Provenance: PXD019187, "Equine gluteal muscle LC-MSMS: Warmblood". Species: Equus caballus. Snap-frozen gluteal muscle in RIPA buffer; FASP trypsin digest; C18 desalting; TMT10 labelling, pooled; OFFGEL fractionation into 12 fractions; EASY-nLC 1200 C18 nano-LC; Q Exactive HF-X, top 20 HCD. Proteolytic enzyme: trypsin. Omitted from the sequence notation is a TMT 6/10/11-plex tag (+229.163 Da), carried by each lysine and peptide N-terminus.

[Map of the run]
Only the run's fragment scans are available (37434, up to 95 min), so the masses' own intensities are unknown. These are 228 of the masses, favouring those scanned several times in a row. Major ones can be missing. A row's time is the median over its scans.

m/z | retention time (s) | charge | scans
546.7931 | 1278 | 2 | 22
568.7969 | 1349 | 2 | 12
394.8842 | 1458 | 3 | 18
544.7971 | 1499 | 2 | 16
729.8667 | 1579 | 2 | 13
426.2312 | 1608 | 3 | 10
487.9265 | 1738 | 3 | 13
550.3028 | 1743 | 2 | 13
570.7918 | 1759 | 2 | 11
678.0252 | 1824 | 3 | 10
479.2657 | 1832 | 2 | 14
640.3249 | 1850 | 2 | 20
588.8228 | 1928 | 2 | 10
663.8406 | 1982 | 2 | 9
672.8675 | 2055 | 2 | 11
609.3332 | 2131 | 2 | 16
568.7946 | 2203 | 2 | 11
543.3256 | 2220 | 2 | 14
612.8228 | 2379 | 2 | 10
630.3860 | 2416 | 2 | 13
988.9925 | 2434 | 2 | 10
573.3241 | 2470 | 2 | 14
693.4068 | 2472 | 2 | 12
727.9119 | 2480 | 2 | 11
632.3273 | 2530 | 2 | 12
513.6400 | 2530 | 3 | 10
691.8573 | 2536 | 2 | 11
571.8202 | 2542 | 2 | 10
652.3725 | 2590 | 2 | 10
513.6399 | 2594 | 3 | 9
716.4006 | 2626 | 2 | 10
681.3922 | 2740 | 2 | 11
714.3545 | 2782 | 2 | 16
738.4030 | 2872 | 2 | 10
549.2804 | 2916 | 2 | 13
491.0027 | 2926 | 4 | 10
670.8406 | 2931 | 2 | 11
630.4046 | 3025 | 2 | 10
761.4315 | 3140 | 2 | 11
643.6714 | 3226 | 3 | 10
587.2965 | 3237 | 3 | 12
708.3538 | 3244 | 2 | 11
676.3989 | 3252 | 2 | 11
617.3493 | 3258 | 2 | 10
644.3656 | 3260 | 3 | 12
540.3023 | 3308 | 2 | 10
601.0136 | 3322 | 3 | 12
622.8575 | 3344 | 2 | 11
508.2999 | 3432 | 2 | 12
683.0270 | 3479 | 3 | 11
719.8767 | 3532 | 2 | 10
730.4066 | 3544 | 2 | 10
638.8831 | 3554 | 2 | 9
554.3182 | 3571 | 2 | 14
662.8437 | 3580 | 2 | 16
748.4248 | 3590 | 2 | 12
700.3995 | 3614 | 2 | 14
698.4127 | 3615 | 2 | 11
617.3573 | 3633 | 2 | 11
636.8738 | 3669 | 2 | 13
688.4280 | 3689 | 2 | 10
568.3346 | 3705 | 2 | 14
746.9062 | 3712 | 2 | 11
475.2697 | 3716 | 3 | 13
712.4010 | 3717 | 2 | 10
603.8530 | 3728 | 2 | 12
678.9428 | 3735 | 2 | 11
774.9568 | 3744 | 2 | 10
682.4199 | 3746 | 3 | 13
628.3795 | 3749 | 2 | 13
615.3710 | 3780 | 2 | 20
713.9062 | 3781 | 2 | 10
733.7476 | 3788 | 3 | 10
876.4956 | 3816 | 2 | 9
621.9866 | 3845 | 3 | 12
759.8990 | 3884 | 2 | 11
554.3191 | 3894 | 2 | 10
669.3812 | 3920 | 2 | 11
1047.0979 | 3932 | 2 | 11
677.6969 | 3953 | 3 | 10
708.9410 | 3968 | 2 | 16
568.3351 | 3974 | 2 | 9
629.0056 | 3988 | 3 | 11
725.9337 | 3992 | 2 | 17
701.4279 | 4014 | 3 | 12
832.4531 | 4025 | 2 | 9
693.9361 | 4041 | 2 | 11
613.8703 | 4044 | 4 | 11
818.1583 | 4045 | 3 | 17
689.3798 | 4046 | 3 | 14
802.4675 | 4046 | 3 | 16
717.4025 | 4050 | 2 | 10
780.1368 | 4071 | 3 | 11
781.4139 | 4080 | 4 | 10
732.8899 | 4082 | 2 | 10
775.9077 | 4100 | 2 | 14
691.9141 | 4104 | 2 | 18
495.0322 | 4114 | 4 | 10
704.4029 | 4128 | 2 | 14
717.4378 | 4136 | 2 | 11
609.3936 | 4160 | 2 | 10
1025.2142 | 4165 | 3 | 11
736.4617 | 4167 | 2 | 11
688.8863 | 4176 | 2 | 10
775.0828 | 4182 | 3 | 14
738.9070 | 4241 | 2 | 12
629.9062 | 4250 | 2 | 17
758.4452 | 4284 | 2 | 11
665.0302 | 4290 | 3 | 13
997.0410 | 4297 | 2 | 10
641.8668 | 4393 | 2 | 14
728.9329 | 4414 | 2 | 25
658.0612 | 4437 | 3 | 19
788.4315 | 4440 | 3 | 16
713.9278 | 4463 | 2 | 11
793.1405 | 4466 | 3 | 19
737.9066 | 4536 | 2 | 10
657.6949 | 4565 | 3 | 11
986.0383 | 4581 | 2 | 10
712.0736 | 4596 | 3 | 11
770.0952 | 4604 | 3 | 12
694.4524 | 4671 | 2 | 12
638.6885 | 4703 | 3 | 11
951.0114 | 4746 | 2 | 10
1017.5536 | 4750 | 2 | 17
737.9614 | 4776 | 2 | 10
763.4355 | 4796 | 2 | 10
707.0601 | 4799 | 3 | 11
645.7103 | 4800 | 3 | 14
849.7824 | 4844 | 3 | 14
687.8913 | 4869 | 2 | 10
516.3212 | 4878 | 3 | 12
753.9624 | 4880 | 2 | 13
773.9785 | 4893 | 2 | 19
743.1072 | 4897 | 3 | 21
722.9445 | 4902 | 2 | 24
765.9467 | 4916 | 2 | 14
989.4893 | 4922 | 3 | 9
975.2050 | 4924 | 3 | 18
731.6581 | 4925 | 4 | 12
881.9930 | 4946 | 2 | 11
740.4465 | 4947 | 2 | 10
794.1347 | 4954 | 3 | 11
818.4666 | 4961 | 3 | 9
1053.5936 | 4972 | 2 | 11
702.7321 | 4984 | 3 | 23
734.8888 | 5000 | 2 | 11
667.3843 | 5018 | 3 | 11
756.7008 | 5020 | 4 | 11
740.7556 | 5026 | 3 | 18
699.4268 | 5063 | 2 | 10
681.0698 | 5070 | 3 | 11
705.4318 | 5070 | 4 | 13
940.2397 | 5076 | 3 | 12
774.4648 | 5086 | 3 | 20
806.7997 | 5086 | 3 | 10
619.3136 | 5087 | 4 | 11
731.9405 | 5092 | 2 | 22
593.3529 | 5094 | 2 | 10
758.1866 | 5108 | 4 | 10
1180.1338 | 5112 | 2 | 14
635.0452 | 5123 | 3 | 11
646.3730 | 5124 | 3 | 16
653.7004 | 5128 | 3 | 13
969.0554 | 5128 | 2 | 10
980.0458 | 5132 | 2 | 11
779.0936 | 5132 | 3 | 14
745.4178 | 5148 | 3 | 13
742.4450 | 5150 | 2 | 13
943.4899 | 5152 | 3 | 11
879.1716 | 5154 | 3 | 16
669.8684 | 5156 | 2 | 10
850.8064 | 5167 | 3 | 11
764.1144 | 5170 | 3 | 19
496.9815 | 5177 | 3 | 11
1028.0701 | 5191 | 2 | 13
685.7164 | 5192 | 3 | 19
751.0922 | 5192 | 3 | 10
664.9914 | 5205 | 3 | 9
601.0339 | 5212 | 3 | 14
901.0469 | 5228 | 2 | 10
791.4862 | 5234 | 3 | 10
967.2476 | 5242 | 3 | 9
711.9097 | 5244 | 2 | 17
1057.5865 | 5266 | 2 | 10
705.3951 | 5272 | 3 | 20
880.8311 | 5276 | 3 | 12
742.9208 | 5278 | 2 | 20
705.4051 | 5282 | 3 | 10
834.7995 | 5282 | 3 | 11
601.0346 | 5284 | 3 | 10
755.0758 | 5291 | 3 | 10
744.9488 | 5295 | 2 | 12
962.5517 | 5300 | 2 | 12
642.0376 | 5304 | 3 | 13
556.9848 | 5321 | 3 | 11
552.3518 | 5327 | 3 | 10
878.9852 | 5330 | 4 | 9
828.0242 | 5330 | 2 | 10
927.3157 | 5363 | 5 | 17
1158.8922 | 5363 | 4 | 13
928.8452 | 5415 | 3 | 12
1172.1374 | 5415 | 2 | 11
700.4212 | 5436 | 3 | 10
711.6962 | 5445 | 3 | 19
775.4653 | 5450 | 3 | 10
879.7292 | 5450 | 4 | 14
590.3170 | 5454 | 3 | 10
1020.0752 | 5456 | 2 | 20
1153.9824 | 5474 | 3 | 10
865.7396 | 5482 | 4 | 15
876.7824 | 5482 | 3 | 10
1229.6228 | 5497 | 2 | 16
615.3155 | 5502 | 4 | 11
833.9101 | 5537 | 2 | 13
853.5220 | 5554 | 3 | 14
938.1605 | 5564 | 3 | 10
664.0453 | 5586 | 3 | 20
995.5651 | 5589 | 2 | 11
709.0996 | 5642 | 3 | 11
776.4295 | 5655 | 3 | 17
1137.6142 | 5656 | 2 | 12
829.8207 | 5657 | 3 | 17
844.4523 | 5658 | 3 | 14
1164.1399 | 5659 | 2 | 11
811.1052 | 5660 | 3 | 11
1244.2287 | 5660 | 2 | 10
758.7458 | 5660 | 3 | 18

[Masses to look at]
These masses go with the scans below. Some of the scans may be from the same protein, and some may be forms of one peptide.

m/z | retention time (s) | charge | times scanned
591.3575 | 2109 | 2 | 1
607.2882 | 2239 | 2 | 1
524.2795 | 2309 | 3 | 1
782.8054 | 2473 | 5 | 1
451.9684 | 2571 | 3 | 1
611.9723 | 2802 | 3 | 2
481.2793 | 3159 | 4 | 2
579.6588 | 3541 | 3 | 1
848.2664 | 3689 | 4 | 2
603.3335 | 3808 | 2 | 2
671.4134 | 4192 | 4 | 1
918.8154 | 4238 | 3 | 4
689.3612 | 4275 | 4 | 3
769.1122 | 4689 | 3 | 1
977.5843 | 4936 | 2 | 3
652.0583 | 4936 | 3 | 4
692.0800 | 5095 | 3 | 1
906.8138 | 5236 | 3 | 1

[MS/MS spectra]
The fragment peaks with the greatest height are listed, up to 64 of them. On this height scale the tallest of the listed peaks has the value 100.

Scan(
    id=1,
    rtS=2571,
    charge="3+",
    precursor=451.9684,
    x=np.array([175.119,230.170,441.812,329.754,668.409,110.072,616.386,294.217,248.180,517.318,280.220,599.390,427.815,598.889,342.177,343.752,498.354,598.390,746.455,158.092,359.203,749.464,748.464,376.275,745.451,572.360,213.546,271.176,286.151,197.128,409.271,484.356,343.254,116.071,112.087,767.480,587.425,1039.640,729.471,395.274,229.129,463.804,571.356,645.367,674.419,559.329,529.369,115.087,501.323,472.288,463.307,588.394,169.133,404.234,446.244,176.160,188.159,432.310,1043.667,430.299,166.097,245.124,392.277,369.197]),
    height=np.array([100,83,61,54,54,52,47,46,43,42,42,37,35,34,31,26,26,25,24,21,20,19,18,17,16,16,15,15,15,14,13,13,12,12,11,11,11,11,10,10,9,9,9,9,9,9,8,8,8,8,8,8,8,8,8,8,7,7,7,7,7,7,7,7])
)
Assignments: 175.12 -> y1; 230.17 -> whole tag; 441.81 -> b4++; 668.41 -> y6; 294.22 -> b1++; 342.18 -> y3-NH3; 343.75 -> b2++; 498.35 -> b5++; 158.09 -> y1-NH3; 359.20 -> y3; 749.46 -> y7-H2O; 112.09 -> Imm-R-NH3; 767.48 -> y7; 587.43 -> b1; 571.36 -> y5; 472.29 -> y4; 245.12 -> y2-NH3; 392.28 -> b3++
Proposed peptide: KVPVIPSR
Conf.: near certain
From: Proline and arginine rich end leucine rich repeat protein (PRELP, A0A5F5PMQ1)

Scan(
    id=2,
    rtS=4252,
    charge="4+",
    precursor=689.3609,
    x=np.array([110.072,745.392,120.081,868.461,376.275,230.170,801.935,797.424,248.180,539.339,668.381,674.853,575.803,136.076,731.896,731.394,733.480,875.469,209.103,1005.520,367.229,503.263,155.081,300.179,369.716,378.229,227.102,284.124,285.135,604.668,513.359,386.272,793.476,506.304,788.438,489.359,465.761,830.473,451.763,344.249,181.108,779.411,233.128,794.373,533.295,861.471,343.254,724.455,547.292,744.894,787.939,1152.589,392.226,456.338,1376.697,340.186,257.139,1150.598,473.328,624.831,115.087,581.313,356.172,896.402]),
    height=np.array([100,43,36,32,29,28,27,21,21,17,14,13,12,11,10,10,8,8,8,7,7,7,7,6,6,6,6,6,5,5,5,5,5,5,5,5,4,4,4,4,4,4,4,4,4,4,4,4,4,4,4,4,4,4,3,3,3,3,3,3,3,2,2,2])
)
Assignments: 110.07 -> Imm-H; 745.39 -> b10++; 120.08 -> Imm-F; 868.46 -> y5; 376.28 -> y1; 230.17 -> whole tag; 801.94 -> b11++; 797.42 -> y4; 539.34 -> y2; 668.38 -> y3; 575.80 -> b7++; 136.08 -> Imm-Y; 875.47 -> b12++; 209.10 -> internal-HA; 1005.52 -> y6; 503.26 -> y6++; 155.08 -> internal-GP; 227.10 -> internal-PE; 284.12 -> internal-GPE; 285.14 -> internal-FH; 386.27 -> b1; 506.30 -> b2-NH3; 465.76 -> b5++; 181.11 -> internal-HA-CO; 779.41 -> y4-H2O; 547.29 -> b6++; 1152.59 -> y7; 392.23 -> b4++; 1376.70 -> b9; 340.19 -> internal-PEL; 257.14 -> internal-FH-CO; 1150.60 -> b7; 624.83 -> y8-NH3++; 356.17 -> internal-FHA
Proposed peptide: RHPYFYGPELLFHAEEYK
Conf.: near certain
From: Albumin (ALB, P35747)

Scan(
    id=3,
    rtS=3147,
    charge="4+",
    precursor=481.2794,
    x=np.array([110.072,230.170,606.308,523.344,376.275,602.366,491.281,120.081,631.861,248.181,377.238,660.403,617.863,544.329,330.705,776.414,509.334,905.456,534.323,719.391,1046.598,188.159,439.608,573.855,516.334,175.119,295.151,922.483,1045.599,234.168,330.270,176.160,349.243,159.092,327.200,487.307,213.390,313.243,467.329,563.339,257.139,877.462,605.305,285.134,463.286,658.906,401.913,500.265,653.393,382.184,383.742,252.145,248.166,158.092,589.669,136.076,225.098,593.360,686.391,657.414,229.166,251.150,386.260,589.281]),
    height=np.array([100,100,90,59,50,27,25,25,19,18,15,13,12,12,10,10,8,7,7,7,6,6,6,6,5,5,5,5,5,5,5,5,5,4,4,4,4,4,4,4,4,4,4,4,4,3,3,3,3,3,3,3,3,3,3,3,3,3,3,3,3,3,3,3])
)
Assignments: 110.07 -> Imm-H; 230.17 -> whole tag; 606.31 -> b3; 523.34 -> y2; 376.28 -> y1; 602.37 -> y6++; 491.28 -> b2; 120.08 -> Imm-F; 631.86 -> b7++; 377.24 -> b1; 660.40 -> y3; 544.33 -> internal-GEK; 330.71 -> y3++; 776.41 -> b5; 509.33 -> y4++; 905.46 -> b6; 719.39 -> b4; 439.61 -> y7+++; 573.86 -> y5++; 349.24 -> a1; 487.31 -> internal-EK; 257.14 -> internal-HF-CO; 877.46 -> a6; 285.13 -> internal-HF; 463.29 -> a2; 658.91 -> y7++; 401.91 -> y6+++; 593.36 -> y6-H2O++; 657.41 -> internal-LGEK; 589.28 -> b3-NH3
Proposed peptide: FNDLGEKHFK
Conf.: near certain
From: Albumin (ALB, P35747)

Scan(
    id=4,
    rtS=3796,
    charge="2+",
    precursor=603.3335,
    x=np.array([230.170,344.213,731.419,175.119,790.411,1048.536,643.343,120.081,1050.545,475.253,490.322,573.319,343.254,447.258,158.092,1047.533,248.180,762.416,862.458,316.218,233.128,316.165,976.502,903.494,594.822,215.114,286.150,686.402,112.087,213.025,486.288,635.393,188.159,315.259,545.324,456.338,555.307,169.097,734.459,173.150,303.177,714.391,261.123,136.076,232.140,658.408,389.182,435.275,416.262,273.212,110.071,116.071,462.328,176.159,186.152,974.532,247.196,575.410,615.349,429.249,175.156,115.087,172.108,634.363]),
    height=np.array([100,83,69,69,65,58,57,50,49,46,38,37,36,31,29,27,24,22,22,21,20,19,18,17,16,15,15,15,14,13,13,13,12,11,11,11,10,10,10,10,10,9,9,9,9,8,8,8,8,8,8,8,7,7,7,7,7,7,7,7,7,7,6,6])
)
Assignments: 230.17 -> whole tag; 344.21 -> b1; 731.42 -> y7; 175.12 -> y1; 790.41 -> b5; 643.34 -> b4; 120.08 -> Imm-F; 475.25 -> b2; 447.26 -> a2; 158.09 -> y1-NH3; 762.42 -> a5; 862.46 -> y8; 316.22 -> a1; 316.17 -> internal-PAF; 903.49 -> b6; 594.82 -> p-NH3++; 215.11 -> y2-NH3; 286.15 -> y3-NH3; 112.09 -> Imm-R-NH3; 169.10 -> internal-PA; 303.18 -> y3; 714.39 -> y7-NH3; 232.14 -> y2; 416.26 -> y4; 974.53 -> b7; 615.35 -> a4; 429.25 -> internal-PAFL; 634.36 -> y6
Proposed peptide: NMPAFLAGR
Conf.: near certain
From: Annexin (ANXA3, A0A9L0RNG0)

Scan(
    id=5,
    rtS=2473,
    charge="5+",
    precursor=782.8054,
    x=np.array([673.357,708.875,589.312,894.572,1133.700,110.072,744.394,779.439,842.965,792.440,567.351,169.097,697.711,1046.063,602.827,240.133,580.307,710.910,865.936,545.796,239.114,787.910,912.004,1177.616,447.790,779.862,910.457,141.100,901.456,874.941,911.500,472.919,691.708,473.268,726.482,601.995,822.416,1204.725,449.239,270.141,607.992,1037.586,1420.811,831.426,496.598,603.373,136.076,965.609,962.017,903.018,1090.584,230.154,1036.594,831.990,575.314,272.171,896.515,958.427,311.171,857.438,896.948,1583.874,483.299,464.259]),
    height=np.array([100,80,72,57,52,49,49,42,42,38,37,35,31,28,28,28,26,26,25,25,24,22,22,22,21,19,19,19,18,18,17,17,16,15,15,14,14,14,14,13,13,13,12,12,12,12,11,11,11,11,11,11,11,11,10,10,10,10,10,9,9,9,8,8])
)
Assignments: 673.36 -> b11++; 708.88 -> b12++; 589.31 -> b9++; 894.57 -> y6; 1133.70 -> y9; 110.07 -> Imm-H; 744.39 -> b13++; 842.97 -> y14++; 792.44 -> y13++; 567.35 -> y9++; 169.10 -> internal-PA; 697.71 -> y18+++; 1046.06 -> y18++; 240.13 -> internal-PAA; 580.31 -> b9-H2O++; 710.91 -> y12++; 865.94 -> b16-H2O++; 545.80 -> b8++; 239.11 -> internal-TH; 787.91 -> b14++; 912.00 -> y15++ isotope; 1177.62 -> b9; 447.79 -> y6++; 910.46 -> b17++; 141.10 -> internal-PA-CO; 901.46 -> b17-H2O++; 874.94 -> b16++; 911.50 -> y15++; 726.48 -> y4; 822.42 -> b15-H2O++; 270.14 -> internal-PAT; 1420.81 -> y12; 831.43 -> b15++; 136.08 -> Imm-Y; 965.61 -> y7; 962.02 -> y16++; 1090.58 -> b8; 272.17 -> y2; 311.17 -> internal-PAAA; 1583.87 -> y13
Proposed peptide: SRPQASAYSPAAASSSAPATHTYSEAPAAPAPKPR
Conf.: near certain
From: LIM domain binding 3 (LDB3, F6QY18)

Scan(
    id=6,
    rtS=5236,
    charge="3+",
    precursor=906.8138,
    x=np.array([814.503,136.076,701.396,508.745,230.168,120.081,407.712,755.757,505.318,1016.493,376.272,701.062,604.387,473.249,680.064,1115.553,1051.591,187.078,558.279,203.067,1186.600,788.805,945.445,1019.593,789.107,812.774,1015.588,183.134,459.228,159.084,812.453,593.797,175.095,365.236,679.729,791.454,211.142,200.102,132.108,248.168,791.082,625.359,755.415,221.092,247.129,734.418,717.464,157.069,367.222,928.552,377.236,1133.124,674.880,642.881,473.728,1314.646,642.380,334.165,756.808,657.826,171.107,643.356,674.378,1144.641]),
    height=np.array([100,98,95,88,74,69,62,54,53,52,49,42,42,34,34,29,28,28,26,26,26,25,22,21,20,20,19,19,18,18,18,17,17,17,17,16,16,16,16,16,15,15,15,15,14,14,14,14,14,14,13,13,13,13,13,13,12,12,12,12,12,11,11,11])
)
Assignments: 814.50 -> y5; 508.75 -> b7++; 230.17 -> whole tag; 120.08 -> Imm-F; 407.71 -> b5++; 505.32 -> y2; 1016.49 -> b7; 376.27 -> y1; 604.39 -> y3; 1115.55 -> b8; 558.28 -> b8++; 1186.60 -> b9; 945.45 -> b6; 1015.59 -> y7; 593.80 -> b9++; 211.14 -> internal-PL; 200.10 -> internal-AQ; 717.46 -> y4; 367.22 -> b1; 928.55 -> y6; 1314.65 -> b10; 657.83 -> b10++; 643.36 -> b3; 1144.64 -> y8
Proposed peptide: HFENGMAVAQFLESNPLVEK
Conf.: near certain
From: Cystathionine gamma-lyase (CTH, A0A9L0R180)

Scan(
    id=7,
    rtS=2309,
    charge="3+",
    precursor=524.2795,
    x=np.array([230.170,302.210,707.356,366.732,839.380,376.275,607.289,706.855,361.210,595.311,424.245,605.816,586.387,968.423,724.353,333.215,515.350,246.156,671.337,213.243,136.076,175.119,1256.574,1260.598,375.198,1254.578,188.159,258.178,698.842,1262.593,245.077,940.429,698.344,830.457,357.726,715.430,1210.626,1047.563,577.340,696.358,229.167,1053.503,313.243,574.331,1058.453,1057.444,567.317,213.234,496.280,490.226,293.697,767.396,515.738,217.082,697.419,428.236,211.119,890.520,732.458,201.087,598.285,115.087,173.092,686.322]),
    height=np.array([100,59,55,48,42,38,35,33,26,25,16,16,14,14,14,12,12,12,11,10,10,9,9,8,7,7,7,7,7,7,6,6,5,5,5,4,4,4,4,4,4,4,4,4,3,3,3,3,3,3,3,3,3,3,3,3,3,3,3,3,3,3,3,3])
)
Assignments: 230.17 -> whole tag; 302.21 -> y3++; 366.73 -> y4++; 839.38 -> b5; 376.28 -> y1; 361.21 -> b1; 595.31 -> b3; 424.25 -> y5++; 605.82 -> y8++; 586.39 -> y3-NH3; 968.42 -> b6; 724.35 -> b4; 333.22 -> a1; 515.35 -> y2-NH3; 136.08 -> Imm-Y; 258.18 -> y2-NH3++; 245.08 -> internal-ED; 940.43 -> a6; 830.46 -> y5-NH3; 357.73 -> y4-H2O++; 715.43 -> y4-NH3; 1210.63 -> y8; 1047.56 -> y7; 696.36 -> a4; 567.32 -> a3; 496.28 -> a2; 293.70 -> y3-NH3++; 217.08 -> internal-ED-CO; 732.46 -> y4; 201.09 -> internal-AE; 598.29 -> b8++; 173.09 -> internal-AE-CO
Proposed peptide: MYAEDEARK
Conf.: near certain
From: Acylphosphatase-2 (ACYP2, P00818)

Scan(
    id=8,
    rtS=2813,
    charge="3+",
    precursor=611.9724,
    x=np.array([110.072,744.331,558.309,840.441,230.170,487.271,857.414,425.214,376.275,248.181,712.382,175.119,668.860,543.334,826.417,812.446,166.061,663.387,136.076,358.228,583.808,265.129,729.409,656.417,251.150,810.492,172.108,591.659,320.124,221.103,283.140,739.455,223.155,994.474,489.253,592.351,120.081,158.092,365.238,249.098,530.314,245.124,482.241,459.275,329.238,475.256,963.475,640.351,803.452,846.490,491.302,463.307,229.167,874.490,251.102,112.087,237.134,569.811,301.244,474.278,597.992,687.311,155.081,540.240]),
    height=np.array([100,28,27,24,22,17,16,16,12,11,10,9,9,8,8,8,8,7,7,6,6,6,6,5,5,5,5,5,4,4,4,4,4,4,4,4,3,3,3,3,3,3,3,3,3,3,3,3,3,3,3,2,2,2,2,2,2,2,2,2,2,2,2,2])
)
Assignments: 110.07 -> Imm-H; 744.33 -> y6; 558.31 -> b3; 840.44 -> b6; 230.17 -> whole tag; 487.27 -> b2; 857.41 -> y7; 425.21 -> y3; 712.38 -> b5; 175.12 -> y1; 812.45 -> a6; 136.08 -> Imm-Y; 358.23 -> b1; 251.15 -> internal-HL; 320.12 -> internal-GFD; 283.14 -> internal-PGQ; 223.16 -> internal-HL-CO; 994.47 -> y8; 489.25 -> b7++; 120.08 -> Imm-F; 158.09 -> y1-NH3; 530.31 -> a3; 245.12 -> y2-NH3; 459.28 -> a2; 251.10 -> internal-YS; 112.09 -> Imm-R-NH3; 687.31 -> y5; 155.08 -> internal-PG; 540.24 -> y4
Proposed peptide: QEAPGQHLGFDYSR
Conf.: near certain
From: Cystathionine gamma-lyase (CTH, A0A9L0R180)

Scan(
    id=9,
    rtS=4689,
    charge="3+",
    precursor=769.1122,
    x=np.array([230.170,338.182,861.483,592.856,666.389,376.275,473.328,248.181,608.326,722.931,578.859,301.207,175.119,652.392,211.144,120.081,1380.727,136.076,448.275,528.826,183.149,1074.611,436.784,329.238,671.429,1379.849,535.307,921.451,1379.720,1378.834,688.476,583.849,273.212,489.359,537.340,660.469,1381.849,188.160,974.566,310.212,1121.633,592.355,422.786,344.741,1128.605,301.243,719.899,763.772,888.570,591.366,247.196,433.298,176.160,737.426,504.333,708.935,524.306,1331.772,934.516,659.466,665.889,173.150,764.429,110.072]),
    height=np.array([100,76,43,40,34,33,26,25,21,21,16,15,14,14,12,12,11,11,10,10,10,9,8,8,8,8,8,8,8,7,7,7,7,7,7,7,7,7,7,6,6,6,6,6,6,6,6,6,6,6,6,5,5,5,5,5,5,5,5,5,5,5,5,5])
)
Assignments: 230.17 -> whole tag; 338.18 -> y2; 861.48 -> y7; 592.86 -> b7++; 666.39 -> b8++; 722.93 -> b9++; 175.12 -> y1; 120.08 -> Imm-F; 136.08 -> Imm-Y; 528.83 -> b6++; 436.78 -> b4++; 688.48 -> b2; 583.85 -> b7-H2O++; 974.57 -> y8; 310.21 -> internal-PLV; 1121.63 -> y9; 344.74 -> b2++; 524.31 -> internal-PLVVD; 1331.77 -> b8; 764.43 -> y6
Proposed peptide: TKPSPSQFLPLVVDYR
Conf.: near certain
From: Polyribonucleotide nucleotidyltransferase 1, mitochondrial (PNPT1, F6TCK1)

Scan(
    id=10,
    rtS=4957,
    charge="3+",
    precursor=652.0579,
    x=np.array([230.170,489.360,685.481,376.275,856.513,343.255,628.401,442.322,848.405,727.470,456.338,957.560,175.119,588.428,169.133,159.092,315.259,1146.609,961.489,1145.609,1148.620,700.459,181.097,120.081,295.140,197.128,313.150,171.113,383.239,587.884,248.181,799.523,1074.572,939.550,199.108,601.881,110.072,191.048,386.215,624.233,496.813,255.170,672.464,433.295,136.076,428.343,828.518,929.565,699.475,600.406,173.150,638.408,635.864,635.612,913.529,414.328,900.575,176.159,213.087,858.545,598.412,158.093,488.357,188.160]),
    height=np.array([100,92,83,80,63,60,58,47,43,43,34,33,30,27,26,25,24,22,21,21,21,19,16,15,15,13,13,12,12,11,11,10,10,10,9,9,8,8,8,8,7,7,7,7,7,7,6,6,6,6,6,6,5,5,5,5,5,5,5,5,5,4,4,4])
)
Assignments: 230.17 -> whole tag; 489.36 -> y2; 685.48 -> y4; 376.28 -> y1; 856.51 -> b5; 343.26 -> b1; 628.40 -> b3; 442.32 -> b2; 727.47 -> b4; 957.56 -> b6; 588.43 -> y3; 169.13 -> internal-PV-CO; 159.09 -> Imm-W; 315.26 -> a1; 181.10 -> internal-TP-H2O; 295.14 -> internal-PTN-H2O; 197.13 -> internal-PV; 313.15 -> internal-PTN; 171.11 -> internal-TP-CO; 799.52 -> y5; 939.55 -> b6-H2O; 199.11 -> internal-TP; 828.52 -> a5; 929.57 -> a6; 699.48 -> a4; 600.41 -> a3; 414.33 -> a2; 900.58 -> y6
Proposed peptide: LVWVETPTNPVLK
Conf.: near certain
From: Cystathionine gamma-lyase (CTH, A0A9L0R180)

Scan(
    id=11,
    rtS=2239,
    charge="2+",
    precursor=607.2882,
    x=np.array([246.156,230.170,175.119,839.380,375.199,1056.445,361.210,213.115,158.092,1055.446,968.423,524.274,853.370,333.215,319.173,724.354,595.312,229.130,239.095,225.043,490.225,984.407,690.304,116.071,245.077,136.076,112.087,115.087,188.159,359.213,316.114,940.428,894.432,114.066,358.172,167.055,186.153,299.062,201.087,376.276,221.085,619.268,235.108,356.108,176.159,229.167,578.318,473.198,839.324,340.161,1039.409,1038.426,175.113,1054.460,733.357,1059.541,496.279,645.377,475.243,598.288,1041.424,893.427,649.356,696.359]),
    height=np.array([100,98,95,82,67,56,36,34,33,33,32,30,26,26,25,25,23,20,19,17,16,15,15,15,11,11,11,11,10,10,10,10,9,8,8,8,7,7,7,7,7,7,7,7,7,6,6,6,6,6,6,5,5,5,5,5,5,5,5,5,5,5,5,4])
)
Compared with scan 7, this peptide measures about 357.25 Da lighter. The peaks in common include scan 7's b1, b3, b4, b5 and b6. Shifted by that mass: that scan's y4 to 375.20 (y3 here), y7 to 690.30 (y6 here), y8 to 853.37 (y7 here).
Assignments: 246.16 -> y2; 230.17 -> whole tag; 175.12 -> y1; 839.38 -> b5; 375.20 -> y3; 361.21 -> b1; 158.09 -> y1-NH3; 968.42 -> b6; 524.27 -> b2; 853.37 -> y7; 333.22 -> a1; 724.35 -> b4; 595.31 -> b3; 229.13 -> y2-NH3; 490.23 -> y4; 690.30 -> y6; 245.08 -> internal-ED; 136.08 -> Imm-Y; 112.09 -> Imm-R-NH3; 316.11 -> internal-AED; 940.43 -> a6; 358.17 -> y3-NH3; 201.09 -> internal-AE; 619.27 -> y5; 235.11 -> internal-YA; 473.20 -> y4-NH3; 496.28 -> a2; 598.29 -> p-H2O++; 696.36 -> a4
Proposed peptide: MYAEDEAR
Conf.: near certain
From: Acylphosphatase-2 (ACYP2, P00818)

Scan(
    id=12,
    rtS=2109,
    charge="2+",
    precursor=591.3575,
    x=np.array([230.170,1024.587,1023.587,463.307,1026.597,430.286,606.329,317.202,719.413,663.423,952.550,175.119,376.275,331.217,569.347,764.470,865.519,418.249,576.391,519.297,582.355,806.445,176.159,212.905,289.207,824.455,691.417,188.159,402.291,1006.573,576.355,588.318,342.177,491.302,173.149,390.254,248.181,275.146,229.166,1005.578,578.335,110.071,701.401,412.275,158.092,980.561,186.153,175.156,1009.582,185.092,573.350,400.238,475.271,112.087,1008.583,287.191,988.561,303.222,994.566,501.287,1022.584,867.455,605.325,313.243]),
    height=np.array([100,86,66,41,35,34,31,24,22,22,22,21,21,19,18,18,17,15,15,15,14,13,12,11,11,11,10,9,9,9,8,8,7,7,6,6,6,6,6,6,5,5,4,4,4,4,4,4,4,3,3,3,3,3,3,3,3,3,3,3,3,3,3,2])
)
Assignments: 230.17 -> whole tag; 463.31 -> y2; 606.33 -> b4; 317.20 -> b1; 719.41 -> b5; 663.42 -> y4; 376.28 -> y1; 764.47 -> y5; 865.52 -> y6; 418.25 -> b2; 576.39 -> y3; 519.30 -> b3; 582.36 -> p-H2O++; 806.45 -> b6; 289.21 -> a1; 691.42 -> a5; 588.32 -> b4-H2O; 491.30 -> a3; 390.25 -> a2; 578.34 -> a4; 701.40 -> b5-H2O; 400.24 -> b2-H2O; 501.29 -> b3-H2O
Proposed peptide: STTSISK
Conf.: near certain
From: LIM domain binding 3 (LDB3, F6QY18)

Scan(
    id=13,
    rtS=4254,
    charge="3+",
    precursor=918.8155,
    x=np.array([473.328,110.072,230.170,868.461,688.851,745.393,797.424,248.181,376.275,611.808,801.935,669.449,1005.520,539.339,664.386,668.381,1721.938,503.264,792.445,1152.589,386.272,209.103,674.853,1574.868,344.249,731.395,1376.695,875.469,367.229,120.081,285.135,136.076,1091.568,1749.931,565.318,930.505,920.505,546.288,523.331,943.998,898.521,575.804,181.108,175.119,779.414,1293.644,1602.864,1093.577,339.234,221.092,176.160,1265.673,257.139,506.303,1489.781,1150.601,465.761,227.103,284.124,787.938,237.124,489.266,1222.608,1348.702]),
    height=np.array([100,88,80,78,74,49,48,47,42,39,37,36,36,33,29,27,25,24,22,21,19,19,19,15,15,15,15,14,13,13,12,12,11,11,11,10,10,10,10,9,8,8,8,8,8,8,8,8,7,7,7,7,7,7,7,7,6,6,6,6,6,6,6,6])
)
The same neutral mass as scan 2, in a different charge state and at about the same time. Recurring here: that scan's y1, y2, y3, y4, y5, y6, y6++ and y7.
Assignments: 110.07 -> Imm-H; 230.17 -> whole tag; 868.46 -> y5; 688.85 -> b9++; 745.39 -> b10++; 797.42 -> y4; 376.28 -> y1; 801.94 -> b11++; 1005.52 -> y6; 539.34 -> y2; 668.38 -> y3; 1721.94 -> a12; 503.26 -> y6++; 1152.59 -> y7; 386.27 -> b1; 209.10 -> internal-HA; 1574.87 -> a11; 1376.70 -> b9; 875.47 -> b12++; 120.08 -> Imm-F; 285.14 -> internal-FH; 136.08 -> Imm-Y; 1749.93 -> b12; 523.33 -> b2; 944.00 -> b13++; 575.80 -> b7++; 181.11 -> internal-HA-CO; 779.41 -> y4-H2O; 1602.86 -> b11; 1093.58 -> b6; 221.09 -> internal-YG; 1265.67 -> y8; 257.14 -> internal-FH-CO; 506.30 -> b2-NH3; 1489.78 -> b10; 1150.60 -> b7; 465.76 -> b5++; 227.10 -> internal-PE; 284.12 -> internal-GPE; 1348.70 -> a9
Proposed peptide: RHPYFYGPELLFHAEEYK
Conf.: near certain
From: Albumin (ALB, P35747)
Likely also present: YTAVQQGNMAVTVTYGGDPVPK [z=3] - 473.33 -> y2; 565.32 -> b3; 664.39 -> b4; 669.45 -> y4; 792.45 -> b5; 898.52 -> y7; 920.51 -> b6; 1091.57 -> b8; 1222.61 -> b9; 1293.64 -> b10

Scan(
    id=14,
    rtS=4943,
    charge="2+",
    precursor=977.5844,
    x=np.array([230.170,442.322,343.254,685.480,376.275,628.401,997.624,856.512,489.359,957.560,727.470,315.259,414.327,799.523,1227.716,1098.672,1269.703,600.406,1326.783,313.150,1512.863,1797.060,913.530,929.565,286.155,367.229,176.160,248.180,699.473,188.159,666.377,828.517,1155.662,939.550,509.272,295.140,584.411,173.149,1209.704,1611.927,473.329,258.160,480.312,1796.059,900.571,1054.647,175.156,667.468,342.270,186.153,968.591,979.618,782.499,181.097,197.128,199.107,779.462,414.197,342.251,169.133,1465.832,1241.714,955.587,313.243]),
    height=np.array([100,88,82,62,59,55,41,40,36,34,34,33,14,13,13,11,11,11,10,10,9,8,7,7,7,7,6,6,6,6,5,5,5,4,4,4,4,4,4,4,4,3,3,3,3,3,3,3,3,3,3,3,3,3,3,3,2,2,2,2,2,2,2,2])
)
The same neutral mass as scan 10, at another charge and at about the same time. The peaks in common include that scan's b4, b5, b6, y1, y2, y4, y5 and y6.
Assignments: 230.17 -> whole tag; 442.32 -> b2; 343.25 -> b1; 685.48 -> y4; 376.28 -> y1; 628.40 -> b3; 997.62 -> y7; 856.51 -> b5; 489.36 -> y2; 957.56 -> b6; 727.47 -> b4; 315.26 -> a1; 414.33 -> a2; 799.52 -> y5; 1227.72 -> y9; 1098.67 -> y8; 1269.70 -> b9; 600.41 -> a3; 1326.78 -> y10; 313.15 -> internal-PTN; 1512.86 -> y11; 929.57 -> a6; 286.16 -> internal-VW; 699.47 -> a4; 828.52 -> a5; 1155.66 -> b8; 939.55 -> b6-H2O; 509.27 -> internal-PTNPV; 295.14 -> internal-PTN-H2O; 1209.70 -> y9-H2O; 1611.93 -> y12; 258.16 -> internal-VW-CO; 900.57 -> y6; 667.47 -> y4-H2O; 968.59 -> p-H2O++; 979.62 -> y7-H2O; 782.50 -> y5-NH3; 181.10 -> internal-TP-H2O; 197.13 -> internal-PV; 199.11 -> internal-TP; 414.20 -> internal-TPTN; 169.13 -> internal-PV-CO; 1465.83 -> b11; 1241.71 -> a9
Proposed peptide: LVWVETPTNPVLK
Conf.: near certain
From: Cystathionine gamma-lyase (CTH, A0A9L0R180)

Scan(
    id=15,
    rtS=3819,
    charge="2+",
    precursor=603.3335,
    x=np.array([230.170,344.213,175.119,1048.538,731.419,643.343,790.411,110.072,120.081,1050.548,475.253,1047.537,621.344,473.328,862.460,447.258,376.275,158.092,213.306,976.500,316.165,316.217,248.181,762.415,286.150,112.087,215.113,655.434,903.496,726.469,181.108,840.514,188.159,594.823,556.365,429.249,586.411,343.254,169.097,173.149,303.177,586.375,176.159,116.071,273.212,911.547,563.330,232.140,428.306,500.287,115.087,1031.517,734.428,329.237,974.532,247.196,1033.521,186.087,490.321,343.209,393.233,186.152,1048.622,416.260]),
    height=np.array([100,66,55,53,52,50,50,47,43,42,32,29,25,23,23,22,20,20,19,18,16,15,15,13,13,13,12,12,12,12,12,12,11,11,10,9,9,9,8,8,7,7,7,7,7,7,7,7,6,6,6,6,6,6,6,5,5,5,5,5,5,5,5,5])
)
Same precursor as scan 4 and at about the same time. Recurring here: that scan's b6, b7, y1, y2, y3, y4, y7 and y8.
Assignments: 230.17 -> whole tag; 344.21 -> b1; 175.12 -> y1; 731.42 -> y7; 643.34 -> b4; 790.41 -> b5; 120.08 -> Imm-F; 475.25 -> b2; 862.46 -> y8; 447.26 -> a2; 158.09 -> y1-NH3; 316.17 -> internal-PAF; 316.22 -> a1; 762.42 -> a5; 286.15 -> y3-NH3; 112.09 -> Imm-R-NH3; 215.11 -> y2-NH3; 903.50 -> b6; 594.82 -> p-NH3++; 429.25 -> internal-PAFL; 169.10 -> internal-PA; 303.18 -> y3; 563.33 -> y5; 232.14 -> y2; 500.29 -> internal-PAFLA; 974.53 -> b7; 416.26 -> y4
Proposed peptide: NMPAFLAGR
Conf.: near certain
From: Annexin (ANXA3, A0A9L0RNG0)

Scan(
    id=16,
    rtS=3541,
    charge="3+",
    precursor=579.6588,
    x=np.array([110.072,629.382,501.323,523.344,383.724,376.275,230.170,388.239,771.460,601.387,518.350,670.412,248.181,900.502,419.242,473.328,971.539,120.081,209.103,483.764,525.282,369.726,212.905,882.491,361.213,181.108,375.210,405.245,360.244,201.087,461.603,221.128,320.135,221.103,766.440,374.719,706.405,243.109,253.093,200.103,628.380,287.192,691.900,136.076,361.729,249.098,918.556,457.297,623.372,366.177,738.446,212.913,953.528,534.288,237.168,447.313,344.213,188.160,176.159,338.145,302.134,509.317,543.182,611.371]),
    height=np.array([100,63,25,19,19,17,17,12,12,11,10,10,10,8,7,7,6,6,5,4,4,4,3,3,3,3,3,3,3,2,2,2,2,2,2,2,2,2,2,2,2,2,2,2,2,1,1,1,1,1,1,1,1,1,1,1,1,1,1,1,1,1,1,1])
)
Assignments: 110.07 -> Imm-H; 629.38 -> b4; 501.32 -> b3; 523.34 -> y2; 383.72 -> b5++; 376.28 -> y1; 230.17 -> whole tag; 388.24 -> b2; 771.46 -> y4; 601.39 -> a4; 670.41 -> y3; 900.50 -> y5; 419.24 -> b6++; 473.33 -> a3; 971.54 -> y6; 120.08 -> Imm-F; 209.10 -> internal-HA; 483.76 -> b7++; 525.28 -> b8-H2O++; 882.49 -> y5-H2O; 181.11 -> internal-HA-CO; 375.21 -> b5-NH3++; 360.24 -> a2; 201.09 -> internal-AE; 320.14 -> internal-HAE-H2O; 766.44 -> b5; 374.72 -> b5-H2O++; 287.19 -> b1; 738.45 -> a5; 953.53 -> y6-H2O; 534.29 -> b8++; 338.15 -> internal-HAE; 302.13 -> internal-AET; 611.37 -> b4-H2O
Proposed peptide: GTLQHAETFFK
Conf.: near certain
From: Cystathionine gamma-lyase (CTH, A0A9L0R180)

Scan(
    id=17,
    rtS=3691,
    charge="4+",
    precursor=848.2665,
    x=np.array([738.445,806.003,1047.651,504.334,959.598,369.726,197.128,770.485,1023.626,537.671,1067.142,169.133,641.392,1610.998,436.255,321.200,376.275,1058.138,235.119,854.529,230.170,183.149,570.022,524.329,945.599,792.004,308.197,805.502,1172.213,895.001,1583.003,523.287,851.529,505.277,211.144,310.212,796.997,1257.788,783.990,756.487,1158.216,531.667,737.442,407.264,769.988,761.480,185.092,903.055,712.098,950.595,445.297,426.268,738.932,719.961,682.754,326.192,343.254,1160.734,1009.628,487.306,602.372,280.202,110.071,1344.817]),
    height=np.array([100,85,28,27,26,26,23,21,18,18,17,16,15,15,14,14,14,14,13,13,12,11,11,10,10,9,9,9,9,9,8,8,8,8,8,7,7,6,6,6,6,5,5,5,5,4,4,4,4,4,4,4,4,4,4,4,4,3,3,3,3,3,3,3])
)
Assignments: 738.45 -> y4; 806.00 -> b11++; 1047.65 -> y7; 504.33 -> y2; 959.60 -> b14++; 369.73 -> y4++; 197.13 -> internal-PV; 770.49 -> b10++; 1023.63 -> b15++; 537.67 -> b11+++; 1067.14 -> b16++; 169.13 -> internal-PV-CO; 641.39 -> y3; 1611.00 -> b11; 436.26 -> internal-PPIQ; 321.20 -> y3++; 376.28 -> y1; 1058.14 -> b16-H2O++; 235.12 -> internal-PH; 854.53 -> b12++; 230.17 -> whole tag; 183.15 -> internal-PI-CO; 570.02 -> b12+++; 524.33 -> y7++; 308.20 -> internal-PIP; 1172.21 -> b18++; 1583.00 -> a11; 523.29 -> internal-PPIQS; 851.53 -> y5; 211.14 -> internal-PI; 310.21 -> internal-LPV; 797.00 -> b11-H2O++; 1257.79 -> y9; 407.26 -> internal-PLPV; 761.48 -> b10-H2O++; 185.09 -> internal-SP; 903.06 -> b13++; 950.60 -> y6; 426.27 -> y5++; 719.96 -> b9++; 682.75 -> b15+++; 1160.73 -> y8; 487.31 -> y2-NH3; 602.37 -> b13+++; 110.07 -> Imm-H; 1344.82 -> y10
Proposed peptide: SKRPIPISTTAPPIQSPLPVIPHQK
Conf.: near certain
From: LIM domain binding 3 (LDB3, F6QY18)

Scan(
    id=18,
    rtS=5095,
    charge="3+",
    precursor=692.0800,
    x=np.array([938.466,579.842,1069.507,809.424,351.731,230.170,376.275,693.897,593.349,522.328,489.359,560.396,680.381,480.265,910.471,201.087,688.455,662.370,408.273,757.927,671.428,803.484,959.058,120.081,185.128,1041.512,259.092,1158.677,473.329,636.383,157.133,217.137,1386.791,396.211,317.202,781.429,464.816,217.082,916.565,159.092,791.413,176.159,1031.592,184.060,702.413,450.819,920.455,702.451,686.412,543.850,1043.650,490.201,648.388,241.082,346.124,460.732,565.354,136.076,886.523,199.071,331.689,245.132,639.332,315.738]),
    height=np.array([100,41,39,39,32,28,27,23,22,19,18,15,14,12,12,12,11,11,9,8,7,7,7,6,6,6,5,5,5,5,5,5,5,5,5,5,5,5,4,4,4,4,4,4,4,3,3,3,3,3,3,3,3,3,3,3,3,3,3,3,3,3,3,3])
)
Assignments: 579.84 -> b6++; 351.73 -> b2++; 230.17 -> whole tag; 376.28 -> y1; 693.90 -> b8++; 522.33 -> b5++; 489.36 -> y2; 560.40 -> y3; 688.46 -> y4; 408.27 -> b3++; 757.93 -> b9++; 671.43 -> y4-NH3; 803.48 -> y5; 1158.68 -> b6; 636.38 -> b7++; 1386.79 -> b8; 464.82 -> b4++; 916.57 -> y6; 1031.59 -> y7; 702.45 -> b2; 686.41 -> p-NH3+++; 1043.65 -> b5
Proposed peptide: KDLLDDLDQALK
Conf.: near certain
From: Cystathionine gamma-lyase (CTH, A0A9L0R180)

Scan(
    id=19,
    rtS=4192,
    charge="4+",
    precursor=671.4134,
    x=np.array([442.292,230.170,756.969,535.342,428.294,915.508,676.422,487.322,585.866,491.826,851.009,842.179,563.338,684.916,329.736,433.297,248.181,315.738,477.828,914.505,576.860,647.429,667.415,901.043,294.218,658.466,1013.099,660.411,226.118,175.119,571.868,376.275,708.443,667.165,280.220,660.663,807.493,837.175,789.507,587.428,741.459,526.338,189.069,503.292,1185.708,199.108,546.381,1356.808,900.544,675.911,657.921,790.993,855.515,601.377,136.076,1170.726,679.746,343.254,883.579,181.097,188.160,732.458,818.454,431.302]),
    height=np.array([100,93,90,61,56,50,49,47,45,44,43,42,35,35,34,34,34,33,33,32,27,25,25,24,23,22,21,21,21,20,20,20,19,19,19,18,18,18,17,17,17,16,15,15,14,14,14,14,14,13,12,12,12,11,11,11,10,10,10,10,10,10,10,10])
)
Assignments: 442.29 -> b4++; 230.17 -> whole tag; 756.97 -> y12++; 535.34 -> b6++; 487.32 -> y7++; 585.87 -> b7++; 491.83 -> b5++; 851.01 -> y14++; 684.92 -> b9++; 329.74 -> b2++; 433.30 -> y2; 576.86 -> b7-H2O++; 647.43 -> y4; 667.42 -> p-NH3++++ isotope; 901.04 -> y15++ isotope; 294.22 -> b1++; 658.47 -> b2; 1013.10 -> y17++; 226.12 -> internal-PQ; 376.28 -> y1; 708.44 -> y11++; 667.17 -> p-NH3++++; 807.49 -> y13++; 587.43 -> b1; 741.46 -> b10++; 526.34 -> b6-H2O++; 199.11 -> internal-TP; 546.38 -> y3; 900.54 -> y15++; 675.91 -> b9-H2O++; 657.92 -> y10++; 790.99 -> b11++; 855.52 -> b12++; 601.38 -> y9++; 1170.73 -> b7; 883.58 -> b4; 181.10 -> internal-TP-H2O; 732.46 -> b10-H2O++
Proposed peptide: KAPQVSTPTLVEIGRTLGK
Conf.: near certain
From: Albumin (ALB, P35747)

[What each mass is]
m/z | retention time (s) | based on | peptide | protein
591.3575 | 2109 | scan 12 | STTSISK | LDB3
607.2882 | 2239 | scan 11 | MYAEDEAR | ACYP2
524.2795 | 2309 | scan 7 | MYAEDEARK | ACYP2
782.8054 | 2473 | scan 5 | SRPQASAYSPAAASSSAPATHTYSEAPAAPAPKPR | LDB3
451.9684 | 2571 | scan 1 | KVPVIPSR | PRELP
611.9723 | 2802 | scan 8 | QEAPGQHLGFDYSR | CTH
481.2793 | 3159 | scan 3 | FNDLGEKHFK | ALB
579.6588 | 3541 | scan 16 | GTLQHAETFFK | CTH
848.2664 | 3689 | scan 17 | SKRPIPISTTAPPIQSPLPVIPHQK | LDB3
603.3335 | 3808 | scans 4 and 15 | NMPAFLAGR | ANXA3
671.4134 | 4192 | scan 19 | KAPQVSTPTLVEIGRTLGK | ALB
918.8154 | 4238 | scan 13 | RHPYFYGPELLFHAEEYK | ALB
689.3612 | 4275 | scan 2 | RHPYFYGPELLFHAEEYK | ALB
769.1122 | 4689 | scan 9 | TKPSPSQFLPLVVDYR | PNPT1
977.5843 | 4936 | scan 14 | LVWVETPTNPVLK | CTH
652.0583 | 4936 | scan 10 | LVWVETPTNPVLK | CTH
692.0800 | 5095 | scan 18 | KDLLDDLDQALK | CTH
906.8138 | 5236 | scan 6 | HFENGMAVAQFLESNPLVEK | CTH

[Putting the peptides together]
- Scans 2, 3, 13 and 19: 3 peptides of Albumin (ALB, P35747). These scans cover residues 35-44, 168-185 and 437-455 of its 607 residues.
- Scans 5, 12 and 17: 3 peptides of LIM domain binding 3 (LDB3, F6QY18). These scans cover residues 83-107, 256-290 and 391-397 of its 614 residues.
- Scans 6, 8, 10, 14, 16 and 18: 5 peptides of Cystathionine gamma-lyase (CTH, A0A9L0R180). These scans cover residues 76-89, 180-192, 296-315, 347-357 and 411-422 of its 432 residues.
- Scans 7 and 11: 2 peptides of Acylphosphatase-2 (ACYP2, P00818). These scans cover residues 25-33 of its 99 residues.